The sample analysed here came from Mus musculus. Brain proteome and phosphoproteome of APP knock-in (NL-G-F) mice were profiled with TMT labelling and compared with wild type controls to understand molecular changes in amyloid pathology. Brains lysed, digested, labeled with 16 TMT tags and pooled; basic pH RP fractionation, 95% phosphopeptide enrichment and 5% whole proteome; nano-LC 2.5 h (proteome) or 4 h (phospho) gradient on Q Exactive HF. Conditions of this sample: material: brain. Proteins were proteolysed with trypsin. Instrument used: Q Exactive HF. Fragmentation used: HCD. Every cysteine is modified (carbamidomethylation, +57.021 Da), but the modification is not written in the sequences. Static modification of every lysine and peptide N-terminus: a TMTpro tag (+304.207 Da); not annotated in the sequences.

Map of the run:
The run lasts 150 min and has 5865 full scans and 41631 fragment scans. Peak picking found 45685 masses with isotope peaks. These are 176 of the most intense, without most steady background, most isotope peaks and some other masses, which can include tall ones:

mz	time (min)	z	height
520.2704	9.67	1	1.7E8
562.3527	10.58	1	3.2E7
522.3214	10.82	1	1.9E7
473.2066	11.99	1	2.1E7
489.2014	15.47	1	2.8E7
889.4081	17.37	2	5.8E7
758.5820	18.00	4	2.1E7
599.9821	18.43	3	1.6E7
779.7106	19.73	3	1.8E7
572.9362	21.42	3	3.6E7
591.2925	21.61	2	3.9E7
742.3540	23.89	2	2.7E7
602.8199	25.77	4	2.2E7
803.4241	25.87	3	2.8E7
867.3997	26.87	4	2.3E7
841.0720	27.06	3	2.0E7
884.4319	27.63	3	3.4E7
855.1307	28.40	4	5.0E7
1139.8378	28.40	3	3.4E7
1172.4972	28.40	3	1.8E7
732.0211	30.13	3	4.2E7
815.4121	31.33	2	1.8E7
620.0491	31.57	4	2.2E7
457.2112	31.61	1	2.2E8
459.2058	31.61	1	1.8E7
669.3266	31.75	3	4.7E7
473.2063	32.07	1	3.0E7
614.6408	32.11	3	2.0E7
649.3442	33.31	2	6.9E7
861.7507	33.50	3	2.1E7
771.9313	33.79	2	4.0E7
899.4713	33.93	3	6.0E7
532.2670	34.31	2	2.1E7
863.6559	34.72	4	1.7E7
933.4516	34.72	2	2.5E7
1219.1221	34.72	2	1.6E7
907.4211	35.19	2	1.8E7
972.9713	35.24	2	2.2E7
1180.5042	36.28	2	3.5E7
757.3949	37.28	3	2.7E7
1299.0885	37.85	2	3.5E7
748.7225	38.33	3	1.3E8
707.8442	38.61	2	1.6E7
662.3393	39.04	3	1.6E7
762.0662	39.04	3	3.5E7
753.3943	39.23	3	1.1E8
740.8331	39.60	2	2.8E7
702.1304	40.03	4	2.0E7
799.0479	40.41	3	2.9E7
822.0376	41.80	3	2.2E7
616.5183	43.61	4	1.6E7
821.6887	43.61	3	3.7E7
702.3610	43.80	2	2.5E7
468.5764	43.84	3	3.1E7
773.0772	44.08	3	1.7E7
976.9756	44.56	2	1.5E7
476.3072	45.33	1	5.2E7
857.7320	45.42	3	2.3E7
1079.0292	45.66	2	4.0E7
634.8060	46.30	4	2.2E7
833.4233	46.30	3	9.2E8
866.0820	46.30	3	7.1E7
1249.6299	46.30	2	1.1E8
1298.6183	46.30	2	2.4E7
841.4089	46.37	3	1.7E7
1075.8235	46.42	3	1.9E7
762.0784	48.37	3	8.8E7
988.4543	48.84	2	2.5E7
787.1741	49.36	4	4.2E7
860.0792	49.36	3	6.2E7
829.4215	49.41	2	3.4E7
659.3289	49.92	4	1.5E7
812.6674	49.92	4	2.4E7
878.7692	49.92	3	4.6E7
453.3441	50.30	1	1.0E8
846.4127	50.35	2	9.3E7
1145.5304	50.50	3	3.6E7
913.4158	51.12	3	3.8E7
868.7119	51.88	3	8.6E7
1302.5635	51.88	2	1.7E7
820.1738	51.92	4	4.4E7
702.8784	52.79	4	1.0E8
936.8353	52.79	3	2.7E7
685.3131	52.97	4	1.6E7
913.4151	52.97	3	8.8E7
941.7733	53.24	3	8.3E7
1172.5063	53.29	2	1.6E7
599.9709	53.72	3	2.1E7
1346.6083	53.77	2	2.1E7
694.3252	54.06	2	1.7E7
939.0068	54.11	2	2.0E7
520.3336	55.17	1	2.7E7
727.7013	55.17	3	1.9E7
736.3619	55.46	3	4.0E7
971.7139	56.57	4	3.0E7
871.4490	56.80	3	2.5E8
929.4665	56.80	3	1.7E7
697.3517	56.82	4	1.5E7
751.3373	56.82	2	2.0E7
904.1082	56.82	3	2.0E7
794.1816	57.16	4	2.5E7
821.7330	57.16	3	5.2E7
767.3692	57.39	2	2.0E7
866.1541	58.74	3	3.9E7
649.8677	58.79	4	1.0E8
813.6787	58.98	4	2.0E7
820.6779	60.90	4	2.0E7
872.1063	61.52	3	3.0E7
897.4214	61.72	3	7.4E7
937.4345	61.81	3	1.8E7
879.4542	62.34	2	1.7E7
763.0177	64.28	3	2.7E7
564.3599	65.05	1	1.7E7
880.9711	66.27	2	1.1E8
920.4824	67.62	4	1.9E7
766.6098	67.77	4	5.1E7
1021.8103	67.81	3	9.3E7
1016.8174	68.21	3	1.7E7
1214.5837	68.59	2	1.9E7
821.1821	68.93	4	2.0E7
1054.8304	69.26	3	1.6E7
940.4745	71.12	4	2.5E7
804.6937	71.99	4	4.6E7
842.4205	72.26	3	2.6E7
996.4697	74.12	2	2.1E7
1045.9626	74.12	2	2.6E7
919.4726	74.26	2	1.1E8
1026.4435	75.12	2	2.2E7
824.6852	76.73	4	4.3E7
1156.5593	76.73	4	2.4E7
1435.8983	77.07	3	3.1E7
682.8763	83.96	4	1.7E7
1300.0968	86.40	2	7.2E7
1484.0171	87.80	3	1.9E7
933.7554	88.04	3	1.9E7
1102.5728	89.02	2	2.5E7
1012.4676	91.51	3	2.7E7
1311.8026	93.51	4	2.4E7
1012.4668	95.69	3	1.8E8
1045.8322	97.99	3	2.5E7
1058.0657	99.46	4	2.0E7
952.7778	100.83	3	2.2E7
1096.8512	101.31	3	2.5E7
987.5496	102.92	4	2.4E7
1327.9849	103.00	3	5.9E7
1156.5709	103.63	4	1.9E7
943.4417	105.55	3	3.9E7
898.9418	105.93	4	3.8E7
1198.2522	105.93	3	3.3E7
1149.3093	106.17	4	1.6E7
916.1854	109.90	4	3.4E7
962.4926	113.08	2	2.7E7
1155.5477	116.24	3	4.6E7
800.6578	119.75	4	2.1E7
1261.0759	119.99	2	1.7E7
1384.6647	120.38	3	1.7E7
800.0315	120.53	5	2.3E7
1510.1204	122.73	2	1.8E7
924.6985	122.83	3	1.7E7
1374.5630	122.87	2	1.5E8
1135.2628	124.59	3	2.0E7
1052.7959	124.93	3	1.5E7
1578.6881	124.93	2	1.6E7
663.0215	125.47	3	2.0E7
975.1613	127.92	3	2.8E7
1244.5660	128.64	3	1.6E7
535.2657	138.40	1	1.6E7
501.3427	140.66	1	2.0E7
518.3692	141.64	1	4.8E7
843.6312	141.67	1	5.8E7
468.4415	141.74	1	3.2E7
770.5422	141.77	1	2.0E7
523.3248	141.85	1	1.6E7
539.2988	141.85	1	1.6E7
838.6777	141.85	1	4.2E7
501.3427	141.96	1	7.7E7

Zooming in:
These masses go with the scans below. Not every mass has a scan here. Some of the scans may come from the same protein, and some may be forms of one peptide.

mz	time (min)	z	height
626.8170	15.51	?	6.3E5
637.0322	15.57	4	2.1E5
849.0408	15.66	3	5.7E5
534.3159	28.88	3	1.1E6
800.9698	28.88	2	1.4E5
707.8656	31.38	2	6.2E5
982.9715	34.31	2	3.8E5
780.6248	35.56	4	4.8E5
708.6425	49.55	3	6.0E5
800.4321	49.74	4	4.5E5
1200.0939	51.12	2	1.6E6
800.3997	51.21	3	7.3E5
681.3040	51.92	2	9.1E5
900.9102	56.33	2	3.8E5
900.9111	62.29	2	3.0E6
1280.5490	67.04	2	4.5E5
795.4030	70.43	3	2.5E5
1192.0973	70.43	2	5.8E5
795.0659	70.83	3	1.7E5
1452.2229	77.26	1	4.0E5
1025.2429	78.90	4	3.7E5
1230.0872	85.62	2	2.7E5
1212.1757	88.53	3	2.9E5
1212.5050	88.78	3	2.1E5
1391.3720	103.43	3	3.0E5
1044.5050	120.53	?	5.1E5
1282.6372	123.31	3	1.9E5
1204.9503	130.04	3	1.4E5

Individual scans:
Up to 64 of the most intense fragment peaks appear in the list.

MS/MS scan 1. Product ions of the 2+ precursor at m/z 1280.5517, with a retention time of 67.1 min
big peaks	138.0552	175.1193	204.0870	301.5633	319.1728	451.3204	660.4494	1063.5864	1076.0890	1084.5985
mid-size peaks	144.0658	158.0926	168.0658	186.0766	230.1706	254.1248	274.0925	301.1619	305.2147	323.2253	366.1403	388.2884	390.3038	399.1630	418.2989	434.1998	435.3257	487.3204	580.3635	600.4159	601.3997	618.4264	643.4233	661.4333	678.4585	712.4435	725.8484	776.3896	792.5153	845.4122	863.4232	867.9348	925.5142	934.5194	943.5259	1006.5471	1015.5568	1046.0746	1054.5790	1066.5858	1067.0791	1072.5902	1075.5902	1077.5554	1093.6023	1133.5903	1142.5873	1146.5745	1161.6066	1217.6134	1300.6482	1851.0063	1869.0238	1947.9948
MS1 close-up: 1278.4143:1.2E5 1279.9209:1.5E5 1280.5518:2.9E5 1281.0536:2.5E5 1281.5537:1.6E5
Annotated peaks: y1-NH3 = 158.0926 | y1 = 175.1193 | y3-H2O = 301.1619 | whole tag = 305.2147 | y3 = 319.1728 | a1 = 390.3038 | b1 = 418.2989 | y4 = 434.1998 | b2-H3PO4 = 487.3204 | b3-H3PO4 = 643.4233 | y8 = 776.3896 | y9-H2O = 845.4122 | y9 = 863.4232 | y11 = 1077.5554 | y12-H3PO4 = 1146.5745 | y13-H3PO4 = 1217.6134
Likeliest peptide: LS[Phospho]RS[Phospho]RT[Phospho]AS[Phospho]LTSAASIDGSR (0.65); else LS[Phospho]RS[Phospho]RT[Phospho]ASLT[Phospho]SAASIDGSR (0.10); else another sequence or form (0.25)
Too few site-determining ions to place the modification firmly.
Source protein: Protein NDRG2 (Ndrg2, Q9QYG0), if the peptide is right

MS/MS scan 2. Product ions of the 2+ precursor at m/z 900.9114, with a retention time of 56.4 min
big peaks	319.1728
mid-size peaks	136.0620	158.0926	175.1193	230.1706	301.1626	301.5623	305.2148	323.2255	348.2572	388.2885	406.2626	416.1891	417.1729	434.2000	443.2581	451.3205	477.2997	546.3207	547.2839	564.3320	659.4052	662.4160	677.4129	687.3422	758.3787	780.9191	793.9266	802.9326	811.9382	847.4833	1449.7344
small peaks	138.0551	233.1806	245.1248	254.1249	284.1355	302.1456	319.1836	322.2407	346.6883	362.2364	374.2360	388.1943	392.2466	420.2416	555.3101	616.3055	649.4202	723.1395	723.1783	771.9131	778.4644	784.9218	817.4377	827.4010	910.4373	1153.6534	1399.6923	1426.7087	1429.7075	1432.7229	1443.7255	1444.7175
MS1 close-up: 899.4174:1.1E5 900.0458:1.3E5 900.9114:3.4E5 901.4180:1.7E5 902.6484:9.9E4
Annotated peaks: y1-NH3 = 158.0926 | y1 = 175.1193 | y2-NH3 = 245.1248 | y3-H2O = 301.1626 | y3-NH3 = 302.1456 | whole tag = 305.2148 | y3 = 319.1728 | b1 = 406.2626 | y4-H2O = 416.1891 | y4-NH3 = 417.1729 | y4 = 434.2000 | b2 = 477.2997 | b3-H2O = 546.3207 | y5 = 547.2839 | b3 = 564.3320 | y6-H3PO4 = 616.3055 | a4 = 649.4202 | b4-H2O = 659.4052 | b4 = 677.4129 | y7-H3PO4 = 687.3422 | y8-H3PO4 = 758.3787 | b5 = 778.4644 | b6-H3PO4 = 847.4833
Likeliest peptide: TASLTS[Phospho]AAS[Phospho]IDGSR (0.98)
Source protein: Protein NDRG2 (Ndrg2, Q9QYG0)

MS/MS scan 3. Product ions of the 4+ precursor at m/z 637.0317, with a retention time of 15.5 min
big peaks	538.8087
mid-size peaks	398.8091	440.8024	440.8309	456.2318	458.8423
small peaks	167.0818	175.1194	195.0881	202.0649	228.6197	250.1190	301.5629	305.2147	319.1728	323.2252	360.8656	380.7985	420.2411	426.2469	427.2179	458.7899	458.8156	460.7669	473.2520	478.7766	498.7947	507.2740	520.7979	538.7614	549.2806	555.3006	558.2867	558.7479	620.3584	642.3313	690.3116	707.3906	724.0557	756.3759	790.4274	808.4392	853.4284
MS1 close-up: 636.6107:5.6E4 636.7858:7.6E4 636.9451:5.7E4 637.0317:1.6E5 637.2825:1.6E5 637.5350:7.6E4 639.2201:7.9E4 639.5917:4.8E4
Annotated peaks: y1 = 175.1194 | y4^2 = 228.6197 | whole tag = 305.2147 | y3 = 319.1728 | b1 = 420.2411 | y8^2 = 427.2179 | y4 = 456.2318 | b6^2 = 473.2520 | b2 = 507.2740 | y5 = 555.3006 | b8-H3PO4^2 = 558.2867 | b3 = 620.3584 | y6 = 642.3313 | b10-H3PO4^2 = 690.3116 | b4 = 707.3906 | y7 = 756.3759 | b5-H2O = 790.4274 | b5 = 808.4392 | y8 = 853.4284
Likeliest peptide: DSLSTHTS[Phospho]PS[Phospho]QSPNSVHGSR (0.35); else DSLSTHTS[Phospho]PSQS[Phospho]PNSVHGSR (0.35); else DSLSTHT[Phospho]SPS[Phospho]QSPNSVHGSR (0.10); else DSLSTHT[Phospho]SPSQS[Phospho]PNSVHGSR (0.10)
Too few site-determining ions to place the modification firmly.
Source protein: Rabenosyn-5 (Rbsn, Q80Y56)

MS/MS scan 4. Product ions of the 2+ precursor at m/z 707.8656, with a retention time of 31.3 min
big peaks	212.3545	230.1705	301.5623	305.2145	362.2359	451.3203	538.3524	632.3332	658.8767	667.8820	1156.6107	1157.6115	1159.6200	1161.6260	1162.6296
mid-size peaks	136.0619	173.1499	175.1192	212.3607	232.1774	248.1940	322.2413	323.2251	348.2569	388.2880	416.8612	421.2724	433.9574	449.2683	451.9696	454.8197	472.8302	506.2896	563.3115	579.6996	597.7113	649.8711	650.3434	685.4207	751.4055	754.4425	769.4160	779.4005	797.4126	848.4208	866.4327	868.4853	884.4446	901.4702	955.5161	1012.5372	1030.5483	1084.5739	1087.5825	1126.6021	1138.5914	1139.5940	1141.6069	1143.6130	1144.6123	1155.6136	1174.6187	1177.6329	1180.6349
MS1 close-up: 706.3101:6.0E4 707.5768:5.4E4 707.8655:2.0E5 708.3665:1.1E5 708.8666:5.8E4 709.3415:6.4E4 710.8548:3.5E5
Annotated peaks: whole tag = 305.2145 | b1 = 362.2359 | a2 = 421.2724 | b2 = 449.2683 | y1 = 451.3203 | b3 = 506.2896 | y2 = 538.3524 | b4 = 563.3115 | b5-H3PO4 = 632.3332 | p-H3PO4^2 = 658.8767 | y3 = 685.4207 | y4-H3PO4 = 754.4425 | b6-H3PO4 = 779.4005 | b7-H3PO4 = 866.4327 | y6-H3PO4 = 868.4853 | y7-H3PO4 = 955.5161
Likeliest peptide: GSGGS[Phospho]FSK (0.95)
Source protein: Secretory carrier-associated membrane protein 5 (Scamp5, Q9JKD3)

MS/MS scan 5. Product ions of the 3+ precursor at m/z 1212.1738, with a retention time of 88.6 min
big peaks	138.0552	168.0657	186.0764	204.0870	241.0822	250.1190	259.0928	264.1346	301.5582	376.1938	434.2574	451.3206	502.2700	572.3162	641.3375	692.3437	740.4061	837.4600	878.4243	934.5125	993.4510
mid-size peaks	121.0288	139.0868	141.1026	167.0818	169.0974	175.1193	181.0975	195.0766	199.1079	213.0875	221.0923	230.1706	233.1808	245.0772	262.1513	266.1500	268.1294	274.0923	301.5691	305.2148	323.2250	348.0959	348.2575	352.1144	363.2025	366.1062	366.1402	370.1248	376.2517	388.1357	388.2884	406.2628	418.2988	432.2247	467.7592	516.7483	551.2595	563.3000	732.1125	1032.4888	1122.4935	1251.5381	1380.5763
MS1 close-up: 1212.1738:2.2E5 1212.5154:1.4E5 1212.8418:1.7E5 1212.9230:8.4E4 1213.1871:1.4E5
Annotated peaks: PA-CO internal = 141.1026 | PA internal = 169.0974 | y1 = 175.1193 | PT-H2O internal = 181.0975 | PT internal = 199.1079 | EE-H2O internal = 241.0822 | DE internal = 245.0772 | EE internal = 259.0928 | y2 = 262.1513 | PAP internal = 266.1500 | whole tag = 305.2148 | PTS[Phospho]-H2O internal = 348.0959 | PTS[Phospho] internal = 366.1062 | EEE-H2O internal = 370.1248 | y3 = 376.1938 | EEE internal = 388.1357 | a1 = 406.2628 | b1 = 434.2574 | y9-H3PO4^2 = 467.7592 | y9^2 = 516.7483 | y10-H3PO4^2 = 551.2595 | b2 = 563.3000 | y5 = 572.3162 | y6-H3PO4 = 641.3375 | b3 = 692.3437 | y7-H3PO4 = 740.4061 | y8-H3PO4 = 837.4600 | b4 = 878.4243 | y9-H3PO4 = 934.5125 | b5 = 993.4510 | y9 = 1032.4888 | b6 = 1122.4935 | b7 = 1251.5381 | b8 = 1380.5763
Likeliest peptide: EEEWDEEEEEESDVPAPTS[Phospho]PPVS[Phospho]PVNSR via the M+1 peak (0.90); else EEEWDEEEEEESDVPAPT[Phospho]SPPVS[Phospho]PVNSR via the M+1 peak (0.05)
Too few site-determining ions to place the modification firmly.
Source protein: Huntingtin (Htt, P42859)

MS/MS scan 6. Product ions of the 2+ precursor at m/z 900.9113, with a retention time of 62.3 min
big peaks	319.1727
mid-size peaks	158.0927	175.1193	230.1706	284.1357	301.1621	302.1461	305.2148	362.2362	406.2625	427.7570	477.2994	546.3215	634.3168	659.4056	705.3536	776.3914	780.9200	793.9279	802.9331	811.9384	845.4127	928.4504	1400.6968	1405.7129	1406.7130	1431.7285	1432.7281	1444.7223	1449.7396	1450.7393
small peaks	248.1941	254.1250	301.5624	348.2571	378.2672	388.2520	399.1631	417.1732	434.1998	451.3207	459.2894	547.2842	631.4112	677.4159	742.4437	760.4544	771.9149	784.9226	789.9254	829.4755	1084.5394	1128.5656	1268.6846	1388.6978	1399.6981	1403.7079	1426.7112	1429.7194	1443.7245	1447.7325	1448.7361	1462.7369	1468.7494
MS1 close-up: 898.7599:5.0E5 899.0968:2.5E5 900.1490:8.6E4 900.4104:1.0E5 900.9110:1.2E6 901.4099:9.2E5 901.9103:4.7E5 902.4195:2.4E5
The same precursor as scan 2, but 6 min later. A modification may sit on another residue here, which would move the fragments between the two sites. Recurring here: that scan's b1, b2, y1, y3, y4 and y5.
Annotated peaks: y1-NH3 = 158.0927 | y1 = 175.1193 | y3-H2O = 301.1621 | y3-NH3 = 302.1461 | whole tag = 305.2148 | y3 = 319.1727 | a1 = 378.2672 | b1 = 406.2625 | y4-NH3 = 417.1732 | y4 = 434.1998 | b2-H2O = 459.2894 | b2 = 477.2994 | b3-H3PO4 = 546.3215 | y5 = 547.2842 | y6 = 634.3168 | b4-H3PO4 = 659.4056 | y7 = 705.3536 | b5-H3PO4 = 760.4544 | y8 = 776.3914 | y9-H3PO4 = 845.4127
Likeliest peptide: TAS[Phospho]LTS[Phospho]AASIDGSR (0.65); else TASLT[Phospho]S[Phospho]AASIDGSR (0.35)
Too few site-determining ions to place the modification firmly.
Source protein: Protein NDRG2 (Ndrg2, Q9QYG0)

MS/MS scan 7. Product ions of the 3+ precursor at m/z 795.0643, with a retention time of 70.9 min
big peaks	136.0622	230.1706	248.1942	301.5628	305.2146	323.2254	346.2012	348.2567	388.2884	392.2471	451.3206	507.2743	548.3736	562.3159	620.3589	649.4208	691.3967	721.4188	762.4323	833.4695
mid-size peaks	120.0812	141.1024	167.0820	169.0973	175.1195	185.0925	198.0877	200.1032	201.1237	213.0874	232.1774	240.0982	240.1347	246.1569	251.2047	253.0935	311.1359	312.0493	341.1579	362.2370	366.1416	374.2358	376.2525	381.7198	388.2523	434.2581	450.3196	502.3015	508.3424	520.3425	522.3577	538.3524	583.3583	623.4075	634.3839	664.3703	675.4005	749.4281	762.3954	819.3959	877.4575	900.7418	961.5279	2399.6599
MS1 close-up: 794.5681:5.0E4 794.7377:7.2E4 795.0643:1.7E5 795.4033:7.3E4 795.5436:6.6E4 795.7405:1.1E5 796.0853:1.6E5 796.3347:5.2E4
Annotated peaks: whole tag = 305.2146 | b1 = 392.2471 | y1 = 451.3206 | b2 = 507.2743 | y2-H3PO4 = 520.3425 | b3 = 620.3589 | y3-H3PO4 = 634.3839 | b4 = 691.3967 | y4-H3PO4 = 721.4188 | b5 = 762.4323 | y4 = 819.3959 | b6 = 833.4695 | b7 = 961.5279
Likeliest peptide: SDIAAAQQSGMSLSNS[Phospho]K (0.85); else SDIAAAQQSGMSLS[Phospho]NSK (0.10)
Too few site-determining ions to place the modification firmly.
Source protein: Septin 8 (Septin8, B1AQZ0)

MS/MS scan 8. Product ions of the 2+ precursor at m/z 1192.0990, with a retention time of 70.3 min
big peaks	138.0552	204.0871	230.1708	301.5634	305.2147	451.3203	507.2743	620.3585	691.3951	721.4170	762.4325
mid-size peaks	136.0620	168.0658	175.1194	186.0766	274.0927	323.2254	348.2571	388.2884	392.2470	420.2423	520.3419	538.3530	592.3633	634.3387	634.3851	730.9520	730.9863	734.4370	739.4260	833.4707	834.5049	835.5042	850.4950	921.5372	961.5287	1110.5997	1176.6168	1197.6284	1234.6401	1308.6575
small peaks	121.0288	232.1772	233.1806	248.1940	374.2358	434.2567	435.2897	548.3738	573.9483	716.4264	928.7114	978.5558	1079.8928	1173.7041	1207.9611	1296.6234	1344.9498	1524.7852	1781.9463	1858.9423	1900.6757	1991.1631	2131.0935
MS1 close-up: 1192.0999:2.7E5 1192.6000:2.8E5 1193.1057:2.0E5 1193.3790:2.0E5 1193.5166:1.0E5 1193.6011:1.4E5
The same neutral mass as scan 7, at another charge. The peaks in common include that scan's b1, b2, b3, b4, b5, b6, b7 and y1.
Annotated peaks: whole tag = 305.2147 | b1 = 392.2470 | y1 = 451.3203 | b2 = 507.2743 | y2-H3PO4 = 520.3419 | a3 = 592.3633 | b3 = 620.3585 | y3-H3PO4 = 634.3851 | b4 = 691.3951 | y4-H3PO4 = 721.4170 | a5 = 734.4370 | b5 = 762.4325 | b6 = 833.4707 | y5-H3PO4 = 834.5049 | y6-H3PO4 = 921.5372 | b7 = 961.5287 | b9 = 1176.6168
Likeliest peptide: SDIAAAQQSGMSLSNS[Phospho]K (0.80); else SDIAAAQQSGMSLS[Phospho]NSK (0.15)
Too few site-determining ions to place the modification firmly.
Source protein: Septin 8 (Septin8, B1AQZ0)

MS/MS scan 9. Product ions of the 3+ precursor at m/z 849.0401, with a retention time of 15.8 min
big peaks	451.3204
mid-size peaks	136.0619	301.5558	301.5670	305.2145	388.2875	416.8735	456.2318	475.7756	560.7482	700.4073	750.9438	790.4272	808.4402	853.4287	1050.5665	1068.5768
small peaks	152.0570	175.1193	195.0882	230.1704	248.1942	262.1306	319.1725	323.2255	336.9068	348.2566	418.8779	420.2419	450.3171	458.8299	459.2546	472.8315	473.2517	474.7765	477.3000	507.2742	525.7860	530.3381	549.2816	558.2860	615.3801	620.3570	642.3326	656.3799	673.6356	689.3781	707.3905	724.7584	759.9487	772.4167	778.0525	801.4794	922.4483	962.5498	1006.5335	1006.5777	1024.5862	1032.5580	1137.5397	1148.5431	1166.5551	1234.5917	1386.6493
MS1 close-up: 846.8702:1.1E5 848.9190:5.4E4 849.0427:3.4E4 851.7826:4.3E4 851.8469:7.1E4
Annotated peaks: y1 = 175.1193 | whole tag = 305.2145 | y3 = 319.1725 | b1 = 420.2419 | y4 = 456.2318 | b6^2 = 473.2517 | b2 = 507.2742 | b8-H3PO4^2 = 558.2860 | b3 = 620.3570 | y6 = 642.3326 | b4-H2O = 689.3781 | b4 = 707.3905 | b5-H2O = 790.4272 | b5 = 808.4402 | y8 = 853.4287 | y9-H3PO4 = 922.4483 | y11-H3PO4 = 1137.5397 | y12-H3PO4 = 1234.5917
Likeliest peptide: DSLSTHTS[Phospho]PSQS[Phospho]PNSVHGSR (0.65); else DSLSTHT[Phospho]SPSQS[Phospho]PNSVHGSR (0.35)
Too few site-determining ions to place the modification firmly.
Source protein: Rabenosyn-5 (Rbsn, Q80Y56)

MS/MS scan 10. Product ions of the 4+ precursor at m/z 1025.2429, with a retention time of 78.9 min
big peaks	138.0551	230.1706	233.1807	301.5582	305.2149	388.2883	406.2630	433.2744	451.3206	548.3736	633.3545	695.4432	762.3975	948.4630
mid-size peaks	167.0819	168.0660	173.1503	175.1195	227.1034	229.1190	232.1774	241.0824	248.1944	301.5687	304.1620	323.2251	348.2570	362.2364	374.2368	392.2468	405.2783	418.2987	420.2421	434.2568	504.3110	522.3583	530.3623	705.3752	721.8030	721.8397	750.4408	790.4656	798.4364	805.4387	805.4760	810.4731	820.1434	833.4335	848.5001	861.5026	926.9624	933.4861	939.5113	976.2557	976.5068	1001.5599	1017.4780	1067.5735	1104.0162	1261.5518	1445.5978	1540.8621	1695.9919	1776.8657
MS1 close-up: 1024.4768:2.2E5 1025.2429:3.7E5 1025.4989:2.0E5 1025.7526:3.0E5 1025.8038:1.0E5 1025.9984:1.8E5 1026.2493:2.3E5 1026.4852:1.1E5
Annotated peaks: whole tag = 305.2149 | b1 = 362.2364 | a2 = 405.2783 | b2 = 433.2744 | y1 = 451.3206 | b3 = 504.3110 | y2-H2O = 530.3623 | y2 = 548.3736 | b4 = 633.3545 | y3 = 695.4432 | y7^2 = 750.4408 | b5 = 762.3975 | a6 = 805.4387 | y4 = 810.4731 | b6 = 833.4335 | y9^2 = 848.5001 | y5 = 939.5113 | b7 = 948.4630 | PVKQED internal = 1001.5599 | b8-H3PO4 = 1017.4780 | y6 = 1067.5735 | b10-H3PO4 = 1261.5518 | y9 = 1695.9919
Likeliest peptide: GAAEEADS[Phospho]EDS[Phospho]DAEEKPVKQEDFPK (0.99)
Source protein: Tuftelin-interacting protein 11 (Tfip11, Q9ERA6)

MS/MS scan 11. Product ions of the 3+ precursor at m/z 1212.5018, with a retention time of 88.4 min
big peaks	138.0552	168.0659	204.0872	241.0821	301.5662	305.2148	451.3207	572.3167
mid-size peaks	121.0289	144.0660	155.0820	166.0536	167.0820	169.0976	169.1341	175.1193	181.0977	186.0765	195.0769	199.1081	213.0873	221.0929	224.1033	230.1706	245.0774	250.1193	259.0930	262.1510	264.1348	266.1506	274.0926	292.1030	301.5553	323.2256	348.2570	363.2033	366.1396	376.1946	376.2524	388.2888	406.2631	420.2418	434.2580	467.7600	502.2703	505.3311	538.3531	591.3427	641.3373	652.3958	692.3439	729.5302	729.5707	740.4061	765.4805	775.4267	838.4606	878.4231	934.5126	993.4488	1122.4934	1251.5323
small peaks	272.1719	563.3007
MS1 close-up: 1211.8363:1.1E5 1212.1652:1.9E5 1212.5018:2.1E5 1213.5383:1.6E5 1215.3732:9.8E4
Annotated peaks: y1 = 175.1193 | y2 = 262.1510 | whole tag = 305.2148 | y3 = 376.1946 | a1 = 406.2631 | b1 = 434.2580 | y9-H3PO4^2 = 467.7600 | b2 = 563.3007 | y5 = 572.3167 | y6-H3PO4 = 641.3373 | b3 = 692.3439 | y7-H3PO4 = 740.4061 | b4 = 878.4231 | y9-H3PO4 = 934.5126 | b5 = 993.4488 | b6 = 1122.4934 | b7 = 1251.5323
Likeliest peptide: EEEWDEEEEEESDVPAPTS[Phospho]PPVS[Phospho]PVNSR via the M+2 peak (0.75); else EEEWDEEEEEESDVPAPT[Phospho]SPPVS[Phospho]PVNSR via the M+2 peak (0.10); else another sequence or form (0.15)
Too few site-determining ions to place the modification firmly.
Source protein: Huntingtin (Htt, P42859)

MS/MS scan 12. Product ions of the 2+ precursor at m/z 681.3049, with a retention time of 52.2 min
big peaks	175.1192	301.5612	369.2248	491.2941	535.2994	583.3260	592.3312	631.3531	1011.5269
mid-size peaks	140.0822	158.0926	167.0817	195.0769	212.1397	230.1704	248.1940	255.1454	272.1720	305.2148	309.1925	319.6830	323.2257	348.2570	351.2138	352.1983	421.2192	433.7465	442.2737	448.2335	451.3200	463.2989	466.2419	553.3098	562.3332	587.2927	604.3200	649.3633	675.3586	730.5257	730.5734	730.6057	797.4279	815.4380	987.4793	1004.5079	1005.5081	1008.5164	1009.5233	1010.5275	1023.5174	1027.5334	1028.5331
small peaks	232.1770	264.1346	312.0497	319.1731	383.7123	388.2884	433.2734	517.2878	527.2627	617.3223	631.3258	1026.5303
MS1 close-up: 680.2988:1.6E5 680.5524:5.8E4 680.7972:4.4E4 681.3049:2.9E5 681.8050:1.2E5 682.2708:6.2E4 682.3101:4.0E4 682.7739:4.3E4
Annotated peaks: y1-NH3 = 158.0926 | y1 = 175.1192 | y2-NH3 = 255.1454 | y2 = 272.1720 | whole tag = 305.2148 | y3-H2O = 351.2138 | y3-NH3 = 352.1983 | y3 = 369.2248 | a1 = 463.2989 | b1 = 491.2941 | y5-H3PO4 = 535.2994 | b2 = 562.3332 | b3-H3PO4 = 631.3531
Likeliest peptide: WAS[Phospho]PS[Phospho]PPR (0.99)
Source protein: Zinc finger protein 318 (Znf318, Q99PP2)

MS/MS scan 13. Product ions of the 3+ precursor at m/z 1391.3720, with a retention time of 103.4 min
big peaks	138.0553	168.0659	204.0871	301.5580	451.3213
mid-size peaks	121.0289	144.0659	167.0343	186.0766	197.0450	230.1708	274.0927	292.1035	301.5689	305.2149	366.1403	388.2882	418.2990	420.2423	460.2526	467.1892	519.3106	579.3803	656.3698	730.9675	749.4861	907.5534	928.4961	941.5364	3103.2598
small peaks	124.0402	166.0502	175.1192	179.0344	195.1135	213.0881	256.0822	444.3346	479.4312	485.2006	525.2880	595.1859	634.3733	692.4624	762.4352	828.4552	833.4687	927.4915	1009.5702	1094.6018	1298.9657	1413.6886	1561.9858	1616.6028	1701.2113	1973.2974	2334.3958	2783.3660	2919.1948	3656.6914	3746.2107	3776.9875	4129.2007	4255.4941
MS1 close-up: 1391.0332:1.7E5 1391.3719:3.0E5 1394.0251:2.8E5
Annotated peaks: whole tag = 305.2149 | b1 = 420.2423 | y1 = 451.3213 | b2 = 519.3106 | y2 = 579.3803 | b3 = 656.3698 | y3 = 692.4624 | y4 = 749.4861 | b5 = 828.4552 | y6 = 907.5534 | b6 = 941.5364 | y26-NH3 = 2783.3660
Likeliest peptide: DVHTALSTPGSGQLPGTNDLAST[Phospho]PGSGSSSVSAGLQK via the M+2 peak (0.20); else DVHTALSTPGSGQLPGTNDLASTPGSGSS[Phospho]SVSAGLQK via the M+2 peak (0.15); else DVHTALSTPGSGQLPGTNDLASTPGSGSSS[Phospho]VSAGLQK via the M+2 peak (0.10); else DVHTALSTPGSGQLPGTNDLASTPGSGS[Phospho]SSVSAGLQK via the M+2 peak (0.10); else another sequence or form (0.45)
Too few site-determining ions to place the modification firmly.
Source protein: Disabled homolog 2-interacting protein (Dab2ip, Q3UHC7), if the peptide is right

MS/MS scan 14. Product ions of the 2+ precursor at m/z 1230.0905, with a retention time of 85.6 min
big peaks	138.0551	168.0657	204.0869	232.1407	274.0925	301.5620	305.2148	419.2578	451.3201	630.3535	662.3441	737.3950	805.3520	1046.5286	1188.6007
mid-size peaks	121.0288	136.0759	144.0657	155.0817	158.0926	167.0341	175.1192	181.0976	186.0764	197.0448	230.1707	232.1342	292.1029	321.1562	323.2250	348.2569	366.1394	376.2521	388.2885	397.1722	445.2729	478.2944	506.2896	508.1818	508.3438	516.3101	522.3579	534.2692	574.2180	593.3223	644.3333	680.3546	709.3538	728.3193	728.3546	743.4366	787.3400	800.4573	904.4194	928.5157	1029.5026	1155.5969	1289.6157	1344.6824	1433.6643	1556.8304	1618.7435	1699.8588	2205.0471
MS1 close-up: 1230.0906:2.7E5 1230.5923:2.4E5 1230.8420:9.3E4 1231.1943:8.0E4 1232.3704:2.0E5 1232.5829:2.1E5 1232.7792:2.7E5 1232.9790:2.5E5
Annotated peaks: imm(Y) = 136.0759 | y1-NH3 = 158.0926 | y1 = 175.1192 | whole tag = 305.2148 | y2-NH3 = 321.1562 | PPDS internal = 397.1722 | b1 = 419.2578 | a2 = 478.2944 | b2 = 506.2896 | y4-NH3 = 534.2692 | b3 = 593.3223 | b4-H3PO4 = 662.3441 | y6 = 737.3950 | y9-NH3 = 1029.5026 | y9 = 1046.5286 | y11 = 1188.6007 | y16 = 1699.8588
Likeliest peptide: NSSS[Phospho]PVSLDAAPPDSVNVYR (0.70); else NSSSPVS[Phospho]LDAAPPDSVNVYR (0.15)
Too few site-determining ions to place the modification firmly.
Source protein: Ubiquitin carboxyl-terminal hydrolase 54 (Usp54, Q8BL06)

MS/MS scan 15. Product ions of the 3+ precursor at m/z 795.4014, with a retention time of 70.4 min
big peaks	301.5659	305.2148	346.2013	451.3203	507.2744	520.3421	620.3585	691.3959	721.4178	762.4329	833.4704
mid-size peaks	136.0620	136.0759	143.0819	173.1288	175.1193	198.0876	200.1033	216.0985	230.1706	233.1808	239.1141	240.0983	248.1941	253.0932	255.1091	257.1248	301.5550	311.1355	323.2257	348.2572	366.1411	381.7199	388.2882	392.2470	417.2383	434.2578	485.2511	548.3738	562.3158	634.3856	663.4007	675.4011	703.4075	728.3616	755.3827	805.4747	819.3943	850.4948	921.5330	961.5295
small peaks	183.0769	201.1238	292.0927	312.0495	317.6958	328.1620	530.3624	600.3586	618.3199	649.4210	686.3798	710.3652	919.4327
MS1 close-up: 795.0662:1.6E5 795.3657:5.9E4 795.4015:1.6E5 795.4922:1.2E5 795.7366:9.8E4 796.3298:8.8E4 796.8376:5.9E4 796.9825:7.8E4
Annotated peaks: AA internal = 143.0819 | SL-CO internal = 173.1288 | QS-H2O internal = 198.0876 | AQ internal = 200.1033 | SL internal = 201.1238 | QS internal = 216.0985 | QQ internal = 257.1248 | whole tag = 305.2148 | y3-H3PO4^2 = 317.6958 | AQQ internal = 328.1620 | b1 = 392.2470 | y1 = 451.3203 | b2 = 507.2744 | y2-H3PO4 = 520.3421 | y2 = 618.3199 | b3 = 620.3585 | y3-H3PO4 = 634.3856 | a4 = 663.4007 | b4 = 691.3959 | y4-H3PO4 = 721.4178 | b5 = 762.4329 | a6 = 805.4747 | y4 = 819.3943 | b6 = 833.4704 | y6-H3PO4 = 921.5330 | b7 = 961.5295
Likeliest peptide: SDIAAAQQSGMSLSNS[Phospho]K via the M+1 peak (0.99)
Source protein: Septin 8 (Septin8, B1AQZ0)

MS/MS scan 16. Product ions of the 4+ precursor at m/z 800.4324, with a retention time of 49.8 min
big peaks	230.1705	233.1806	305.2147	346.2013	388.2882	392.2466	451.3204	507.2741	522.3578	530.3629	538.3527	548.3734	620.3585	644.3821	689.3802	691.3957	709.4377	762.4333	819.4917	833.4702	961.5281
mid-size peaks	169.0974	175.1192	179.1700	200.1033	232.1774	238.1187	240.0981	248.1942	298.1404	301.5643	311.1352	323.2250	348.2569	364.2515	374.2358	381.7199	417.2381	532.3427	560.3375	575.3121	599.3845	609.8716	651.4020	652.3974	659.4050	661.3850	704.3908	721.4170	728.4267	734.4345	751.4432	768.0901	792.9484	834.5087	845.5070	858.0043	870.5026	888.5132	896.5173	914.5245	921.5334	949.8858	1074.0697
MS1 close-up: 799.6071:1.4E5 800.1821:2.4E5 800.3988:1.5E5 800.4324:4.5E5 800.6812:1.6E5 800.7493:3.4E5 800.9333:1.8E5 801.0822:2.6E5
Compared with scan 7, the neutral mass is about 815.53 Da heavier. Recurring here: scan 7's b1, b2, b3, b4, b5, b6, b7 and y1.
Annotated peaks: whole tag = 305.2147 | a1 = 364.2515 | b1 = 392.2466 | y1 = 451.3204 | b2 = 507.2741 | b3 = 620.3585 | b4 = 691.3957 | a5 = 734.4345 | b5 = 762.4333 | b6 = 833.4702 | b7 = 961.5281
Likeliest peptide: SDIAAAQQSGMSLSN[Deamidated]SKVMMTK (0.55); else SDIAAAQQSGMSLSNSKVMMTK via the M+1 peak (0.20); else SDIAAAQQ[Deamidated]SGMSLSNSKVMMTK (0.15)
Either deamidation, or the instrument picked a heavier isotope.
Source protein: Septin 8 (Septin8, B1AQZ0)

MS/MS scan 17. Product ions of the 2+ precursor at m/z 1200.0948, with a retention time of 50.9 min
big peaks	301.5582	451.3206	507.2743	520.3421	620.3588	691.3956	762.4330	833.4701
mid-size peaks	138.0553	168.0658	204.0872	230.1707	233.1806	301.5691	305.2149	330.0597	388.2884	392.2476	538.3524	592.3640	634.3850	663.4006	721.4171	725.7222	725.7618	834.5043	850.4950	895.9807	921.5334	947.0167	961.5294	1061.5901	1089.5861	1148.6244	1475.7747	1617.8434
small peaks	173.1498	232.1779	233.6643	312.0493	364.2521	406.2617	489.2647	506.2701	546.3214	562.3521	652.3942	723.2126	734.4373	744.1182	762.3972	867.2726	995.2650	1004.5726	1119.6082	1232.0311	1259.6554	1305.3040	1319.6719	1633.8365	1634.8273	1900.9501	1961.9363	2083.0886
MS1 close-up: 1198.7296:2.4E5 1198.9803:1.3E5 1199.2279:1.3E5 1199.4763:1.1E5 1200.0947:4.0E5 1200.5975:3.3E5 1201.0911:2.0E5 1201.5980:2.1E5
Against scan 7, this peptide measures about 16.00 Da heavier. Shared peaks include that scan's b1, b2, b3, b4, b5, b6, b7 and y1.
Annotated peaks: whole tag = 305.2149 | a1 = 364.2521 | b1 = 392.2476 | y1 = 451.3206 | b2-H2O = 489.2647 | b2 = 507.2743 | y2-H2O = 520.3421 | y2 = 538.3524 | a3 = 592.3640 | b3 = 620.3588 | y3-H2O = 634.3850 | y3 = 652.3942 | a4 = 663.4006 | b4 = 691.3956 | y4-H3PO4 = 721.4171 | a5 = 734.4373 | b5 = 762.4330 | b6 = 833.4701 | y5-H3PO4 = 834.5043 | y6-H3PO4 = 921.5334 | b7 = 961.5294 | a8 = 1061.5901 | b8 = 1089.5861
Likeliest peptide: SDIAAAQQSGM[Oxidation]SLS[Phospho]NSK (0.85); else SDIAAAQQSGM[Oxidation]SLSNS[Phospho]K (0.15)
Too few site-determining ions to place the modification firmly.
Source protein: Septin 8 (Septin8, B1AQZ0)

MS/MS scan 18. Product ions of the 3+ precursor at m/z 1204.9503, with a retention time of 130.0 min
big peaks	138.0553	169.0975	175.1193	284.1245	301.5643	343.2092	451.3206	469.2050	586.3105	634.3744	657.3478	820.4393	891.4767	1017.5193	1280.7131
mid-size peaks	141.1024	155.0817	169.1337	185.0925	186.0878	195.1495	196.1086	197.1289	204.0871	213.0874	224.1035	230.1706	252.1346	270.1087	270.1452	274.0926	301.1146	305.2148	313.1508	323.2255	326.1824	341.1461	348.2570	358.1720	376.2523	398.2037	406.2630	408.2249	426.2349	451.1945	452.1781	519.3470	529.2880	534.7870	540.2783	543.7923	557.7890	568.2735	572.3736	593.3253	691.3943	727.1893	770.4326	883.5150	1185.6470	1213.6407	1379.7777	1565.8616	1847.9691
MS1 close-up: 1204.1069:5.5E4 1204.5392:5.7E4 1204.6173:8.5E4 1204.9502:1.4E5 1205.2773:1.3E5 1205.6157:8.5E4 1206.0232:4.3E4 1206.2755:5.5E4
Annotated peaks: PA-CO internal = 141.1024 | GP internal = 155.0817 | PA internal = 169.0975 | PV-CO internal = 169.1337 | y1 = 175.1193 | PD-CO internal = 185.0925 | GQ internal = 186.0878 | PV internal = 197.1289 | PD internal = 213.0874 | PAT-H2O internal = 252.1346 | GPD internal = 270.1087 | PAT internal = 270.1452 | PDA internal = 284.1245 | DGQ internal = 301.1146 | whole tag = 305.2148 | y3-NH3 = 326.1824 | GPDA internal = 341.1461 | y3 = 343.2092 | PATQ internal = 398.2037 | b1 = 406.2630 | PADGQ internal = 469.2050 | b2 = 519.3470 | y4 = 529.2880 | PADGQV internal = 568.2735 | y5 = 586.3105 | b3 = 634.3744 | y6 = 657.3478 | b4 = 691.3943 | y7 = 770.4326 | b5 = 820.4393 | y8 = 883.5150 | b6 = 891.4767 | b8-H3PO4 = 1017.5193 | b10-H3PO4 = 1213.6407 | y12 = 1280.7131 | y13 = 1379.7777 | y18 = 1847.9691
Likeliest peptide: TLDGEAGS[Phospho]PVGPDALPADGQVPATQLLAGWPAR via the M+1 peak (0.98)
Source protein: Disabled homolog 2-interacting protein (Dab2ip, Q3UHC7)

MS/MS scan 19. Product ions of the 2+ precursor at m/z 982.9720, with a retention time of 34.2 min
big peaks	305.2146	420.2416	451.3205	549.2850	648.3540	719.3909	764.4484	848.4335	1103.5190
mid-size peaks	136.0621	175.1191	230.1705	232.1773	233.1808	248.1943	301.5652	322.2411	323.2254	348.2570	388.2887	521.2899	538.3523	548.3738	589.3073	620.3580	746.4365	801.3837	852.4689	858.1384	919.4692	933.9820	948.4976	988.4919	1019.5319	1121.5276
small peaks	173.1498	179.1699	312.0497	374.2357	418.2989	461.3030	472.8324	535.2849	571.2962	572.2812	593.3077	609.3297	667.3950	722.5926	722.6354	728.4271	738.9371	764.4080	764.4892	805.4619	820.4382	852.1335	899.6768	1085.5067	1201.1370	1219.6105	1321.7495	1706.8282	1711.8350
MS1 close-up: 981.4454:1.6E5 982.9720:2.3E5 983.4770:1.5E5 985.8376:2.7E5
Annotated peaks: whole tag = 305.2146 | b1 = 420.2416 | y1 = 451.3205 | a2 = 521.2899 | y2 = 538.3523 | b2 = 549.2850 | a3 = 620.3580 | b3 = 648.3540 | y3 = 667.3950 | b4 = 719.3909 | y4-H2O = 746.4365 | y4 = 764.4484 | a5 = 820.4382 | b5 = 848.4335 | b6 = 919.4692 | p-H3PO4^2 = 933.9820 | y6-H3PO4 = 948.4976 | b7-H3PO4 = 988.4919 | y7-H3PO4 = 1019.5319 | b8-H3PO4 = 1103.5190 | y9-H3PO4 = 1219.6105
Likeliest peptide: DEVAEAS[Phospho]DPESK (0.99)
Source protein: Huntingtin (Htt, P42859)

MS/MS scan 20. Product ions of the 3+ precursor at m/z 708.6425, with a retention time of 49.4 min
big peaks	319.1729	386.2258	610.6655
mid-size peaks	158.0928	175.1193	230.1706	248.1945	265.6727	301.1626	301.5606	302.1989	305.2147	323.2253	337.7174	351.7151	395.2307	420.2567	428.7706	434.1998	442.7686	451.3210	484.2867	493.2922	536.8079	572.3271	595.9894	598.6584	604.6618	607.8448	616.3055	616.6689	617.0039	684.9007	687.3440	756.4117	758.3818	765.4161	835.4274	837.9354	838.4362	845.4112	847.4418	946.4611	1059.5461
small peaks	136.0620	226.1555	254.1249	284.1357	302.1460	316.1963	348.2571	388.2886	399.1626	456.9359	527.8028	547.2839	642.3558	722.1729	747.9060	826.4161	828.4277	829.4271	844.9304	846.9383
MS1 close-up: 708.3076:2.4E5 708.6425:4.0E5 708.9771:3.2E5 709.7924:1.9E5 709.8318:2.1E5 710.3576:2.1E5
Relative to scan 2, this peptide measures about 323.10 Da heavier. Shared peaks include that scan's y1, y3, y4 and y5.
Annotated peaks: y1-NH3 = 158.0928 | y1 = 175.1193 | b2-H3PO4^2 = 265.6727 | y3-H2O = 301.1626 | y3-NH3 = 302.1460 | whole tag = 305.2147 | b3-H3PO4^2 = 316.1963 | y3 = 319.1729 | b4-H3PO4^2 = 351.7151 | y4 = 434.1998 | y5 = 547.2839 | y6-H3PO4 = 616.3055 | y7-H3PO4 = 687.3440 | y8-H3PO4 = 758.3818 | y9-H3PO4 = 845.4112 | y10-H3PO4 = 946.4611 | y11-H3PO4 = 1059.5461
Likeliest peptide: S[Phospho]RTAS[Phospho]LTSAAS[Phospho]IDGSR (0.75); else S[Phospho]RTASLT[Phospho]SAAS[Phospho]IDGSR (0.15); else SRT[Phospho]AS[Phospho]LTSAAS[Phospho]IDGSR (0.05)
Too few site-determining ions to place the modification firmly.
Source protein: Protein NDRG2 (Ndrg2, Q9QYG0)

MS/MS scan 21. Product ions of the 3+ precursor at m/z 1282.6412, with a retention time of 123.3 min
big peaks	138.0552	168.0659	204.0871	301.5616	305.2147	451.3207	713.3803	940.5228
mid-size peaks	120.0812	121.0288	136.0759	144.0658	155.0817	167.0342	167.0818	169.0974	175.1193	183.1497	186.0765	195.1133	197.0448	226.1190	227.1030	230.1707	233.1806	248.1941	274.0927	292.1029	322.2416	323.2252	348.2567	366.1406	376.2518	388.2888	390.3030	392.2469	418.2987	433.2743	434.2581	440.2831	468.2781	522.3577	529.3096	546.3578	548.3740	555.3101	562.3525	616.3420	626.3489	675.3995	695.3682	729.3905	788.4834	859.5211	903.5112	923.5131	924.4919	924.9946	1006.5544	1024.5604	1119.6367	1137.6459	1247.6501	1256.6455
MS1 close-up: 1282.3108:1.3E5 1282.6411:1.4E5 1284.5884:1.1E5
Annotated peaks: imm(Y) = 136.0759 | y1 = 175.1193 | PAG internal = 226.1190 | whole tag = 305.2147 | a1 = 440.2831 | b1 = 468.2781 | y5 = 529.3096 | b2 = 555.3101 | y6 = 616.3420 | b3 = 626.3489 | b4-H2O = 695.3682 | b4 = 713.3803 | b6 = 923.5131 | y18-H3PO4^2 = 924.4919 | y18-H3PO4^2+i = 924.9946 | y10 = 940.5228 | b7-H2O = 1006.5544 | b7 = 1024.5604 | b8-H2O = 1119.6367 | b8 = 1137.6459
Likeliest peptide: YSASPLTLPPAGSVSS[Phospho]PRQSQES[Phospho]LPGAVSPLSGR via the M+1 peak (0.45); else YSASPLTLPPAGSVSS[Phospho]PRQS[Phospho]QESLPGAVSPLSGR via the M+1 peak (0.20); else YSASPLTLPPAGS[Phospho]VSSPRQSQES[Phospho]LPGAVSPLSGR via the M+1 peak (0.05); else YSASPLTLPPAGSVS[Phospho]SPRQSQES[Phospho]LPGAVSPLSGR via the M+1 peak (0.05); else another sequence or form (0.25)
Too few site-determining ions to place the modification firmly.
Source protein: Ankyrin repeat domain 34A (Ankrd34a, B2RW11), if the peptide is right

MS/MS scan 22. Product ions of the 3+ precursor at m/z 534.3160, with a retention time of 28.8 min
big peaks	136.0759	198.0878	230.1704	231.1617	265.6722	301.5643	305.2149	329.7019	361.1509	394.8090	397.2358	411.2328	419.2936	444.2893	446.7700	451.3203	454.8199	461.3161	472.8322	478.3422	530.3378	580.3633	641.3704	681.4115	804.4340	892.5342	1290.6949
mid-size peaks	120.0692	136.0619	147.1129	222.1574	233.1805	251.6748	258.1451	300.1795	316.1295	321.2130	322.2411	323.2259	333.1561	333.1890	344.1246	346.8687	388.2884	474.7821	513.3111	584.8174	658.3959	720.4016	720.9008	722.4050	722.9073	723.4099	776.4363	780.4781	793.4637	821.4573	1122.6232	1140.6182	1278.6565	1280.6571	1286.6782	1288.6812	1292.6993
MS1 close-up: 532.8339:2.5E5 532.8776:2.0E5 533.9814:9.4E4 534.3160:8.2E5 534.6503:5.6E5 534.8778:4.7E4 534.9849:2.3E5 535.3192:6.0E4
Annotated peaks: b1^2 = 231.1617 | whole tag = 305.2149 | y1 = 451.3203 | b1 = 461.3161 | y2 = 580.3633 | y3 = 681.4115 | y7-H2O = 1122.6232 | y7 = 1140.6182
Likeliest peptide: RQMSLTEK (0.98)
Source protein: Disabled homolog 2-interacting protein (Dab2ip, Q3UHC7)

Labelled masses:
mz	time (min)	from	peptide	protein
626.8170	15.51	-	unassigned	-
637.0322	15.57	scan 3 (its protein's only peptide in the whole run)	DSLSTHTS[Phospho]PS[Phospho]QSPNSVHGSR (site uncertain)	Rbsn (rests on one peptide)
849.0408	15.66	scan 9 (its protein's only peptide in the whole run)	DSLSTHTS[Phospho]PSQS[Phospho]PNSVHGSR (site uncertain)	Rbsn (rests on one peptide)
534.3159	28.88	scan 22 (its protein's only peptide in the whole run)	RQMSLTEK	Dab2ip (rests on one peptide)
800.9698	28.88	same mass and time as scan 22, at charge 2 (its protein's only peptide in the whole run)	RQMSLTEK	Dab2ip (rests on one peptide)
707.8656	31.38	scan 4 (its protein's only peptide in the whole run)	GSGGS[Phospho]FSK	Scamp5 (rests on one peptide)
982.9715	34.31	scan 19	DEVAEAS[Phospho]DPESK	Htt
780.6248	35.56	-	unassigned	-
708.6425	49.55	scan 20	S[Phospho]RTAS[Phospho]LTSAAS[Phospho]IDGSR (site uncertain)	Ndrg2
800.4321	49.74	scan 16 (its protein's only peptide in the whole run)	SDIAAAQQSGMSLSN[Deamidated]SKVMMTK (uncertain)	Septin8 (rests on one peptide)
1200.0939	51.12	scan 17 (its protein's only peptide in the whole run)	SDIAAAQQSGM[Oxidation]SLS[Phospho]NSK (site uncertain)	Septin8 (rests on one peptide)
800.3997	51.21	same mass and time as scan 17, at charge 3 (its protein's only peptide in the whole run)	SDIAAAQQSGM[Oxidation]SLS[Phospho]NSK (site uncertain)	Septin8 (rests on one peptide)
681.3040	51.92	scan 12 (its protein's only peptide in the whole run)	WAS[Phospho]PS[Phospho]PPR	Znf318 (rests on one peptide)
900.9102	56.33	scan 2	TASLTS[Phospho]AAS[Phospho]IDGSR	Ndrg2
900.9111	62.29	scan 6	TAS[Phospho]LTS[Phospho]AASIDGSR (site uncertain)	Ndrg2
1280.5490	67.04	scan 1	LS[Phospho]RS[Phospho]RT[Phospho]AS[Phospho]LTSAASIDGSR (uncertain)	Ndrg2, if the peptide is right
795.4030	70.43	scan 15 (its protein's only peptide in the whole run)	SDIAAAQQSGMSLSNS[Phospho]K via the M+1 peak	Septin8 (rests on one peptide)
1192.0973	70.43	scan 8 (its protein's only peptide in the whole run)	SDIAAAQQSGMSLSNS[Phospho]K (site uncertain)	Septin8 (rests on one peptide)
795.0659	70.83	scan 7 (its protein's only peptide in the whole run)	SDIAAAQQSGMSLSNS[Phospho]K (site uncertain)	Septin8 (rests on one peptide)
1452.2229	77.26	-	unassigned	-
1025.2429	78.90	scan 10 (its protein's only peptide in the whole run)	GAAEEADS[Phospho]EDS[Phospho]DAEEKPVKQEDFPK	Tfip11 (rests on one peptide)
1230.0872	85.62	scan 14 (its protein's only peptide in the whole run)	NSSS[Phospho]PVSLDAAPPDSVNVYR (site uncertain)	Usp54 (rests on one peptide)
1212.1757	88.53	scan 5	EEEWDEEEEEESDVPAPTS[Phospho]PPVS[Phospho]PVNSR via the M+1 peak (site uncertain)	Htt
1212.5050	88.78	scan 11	EEEWDEEEEEESDVPAPTS[Phospho]PPVS[Phospho]PVNSR via the M+2 peak (site uncertain)	Htt
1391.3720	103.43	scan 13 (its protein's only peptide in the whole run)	DVHTALSTPGSGQLPGTNDLAST[Phospho]PGSGSSSVSAGLQK via the M+2 peak (only a guess)	Dab2ip, if the peptide is right (rests on one peptide)
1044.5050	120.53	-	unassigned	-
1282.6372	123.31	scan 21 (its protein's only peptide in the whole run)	YSASPLTLPPAGSVSS[Phospho]PRQSQES[Phospho]LPGAVSPLSGR via the M+1 peak (only a guess)	Ankrd34a, if the peptide is right (rests on one peptide)
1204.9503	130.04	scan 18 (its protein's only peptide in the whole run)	TLDGEAGS[Phospho]PVGPDALPADGQVPATQLLAGWPAR via the M+1 peak	Dab2ip (rests on one peptide)

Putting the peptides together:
- Scans 2, 6 and 20: 2 peptides of Protein NDRG2 (Ndrg2, Q9QYG0). These scans cover residues 328-343 of its 371 residues. Scan 1 may belong here too.
- Scans 5, 11 and 19: 2 peptides of Huntingtin (Htt, P42859). These scans cover residues 631-642 and 2610-2637 of its 3119 residues.
- Scans 7, 8, 15, 16 and 17: 2 peptides of Septin 8 (Septin8, B1AQZ0). These scans cover residues 431-452 of its 484 residues.
- Scans 18 and 22: 2 peptides of Disabled homolog 2-interacting protein (Dab2ip, Q3UHC7). These scans cover residues 756-788 and 892-899 of its 1189 residues. Scan 13 may belong here too.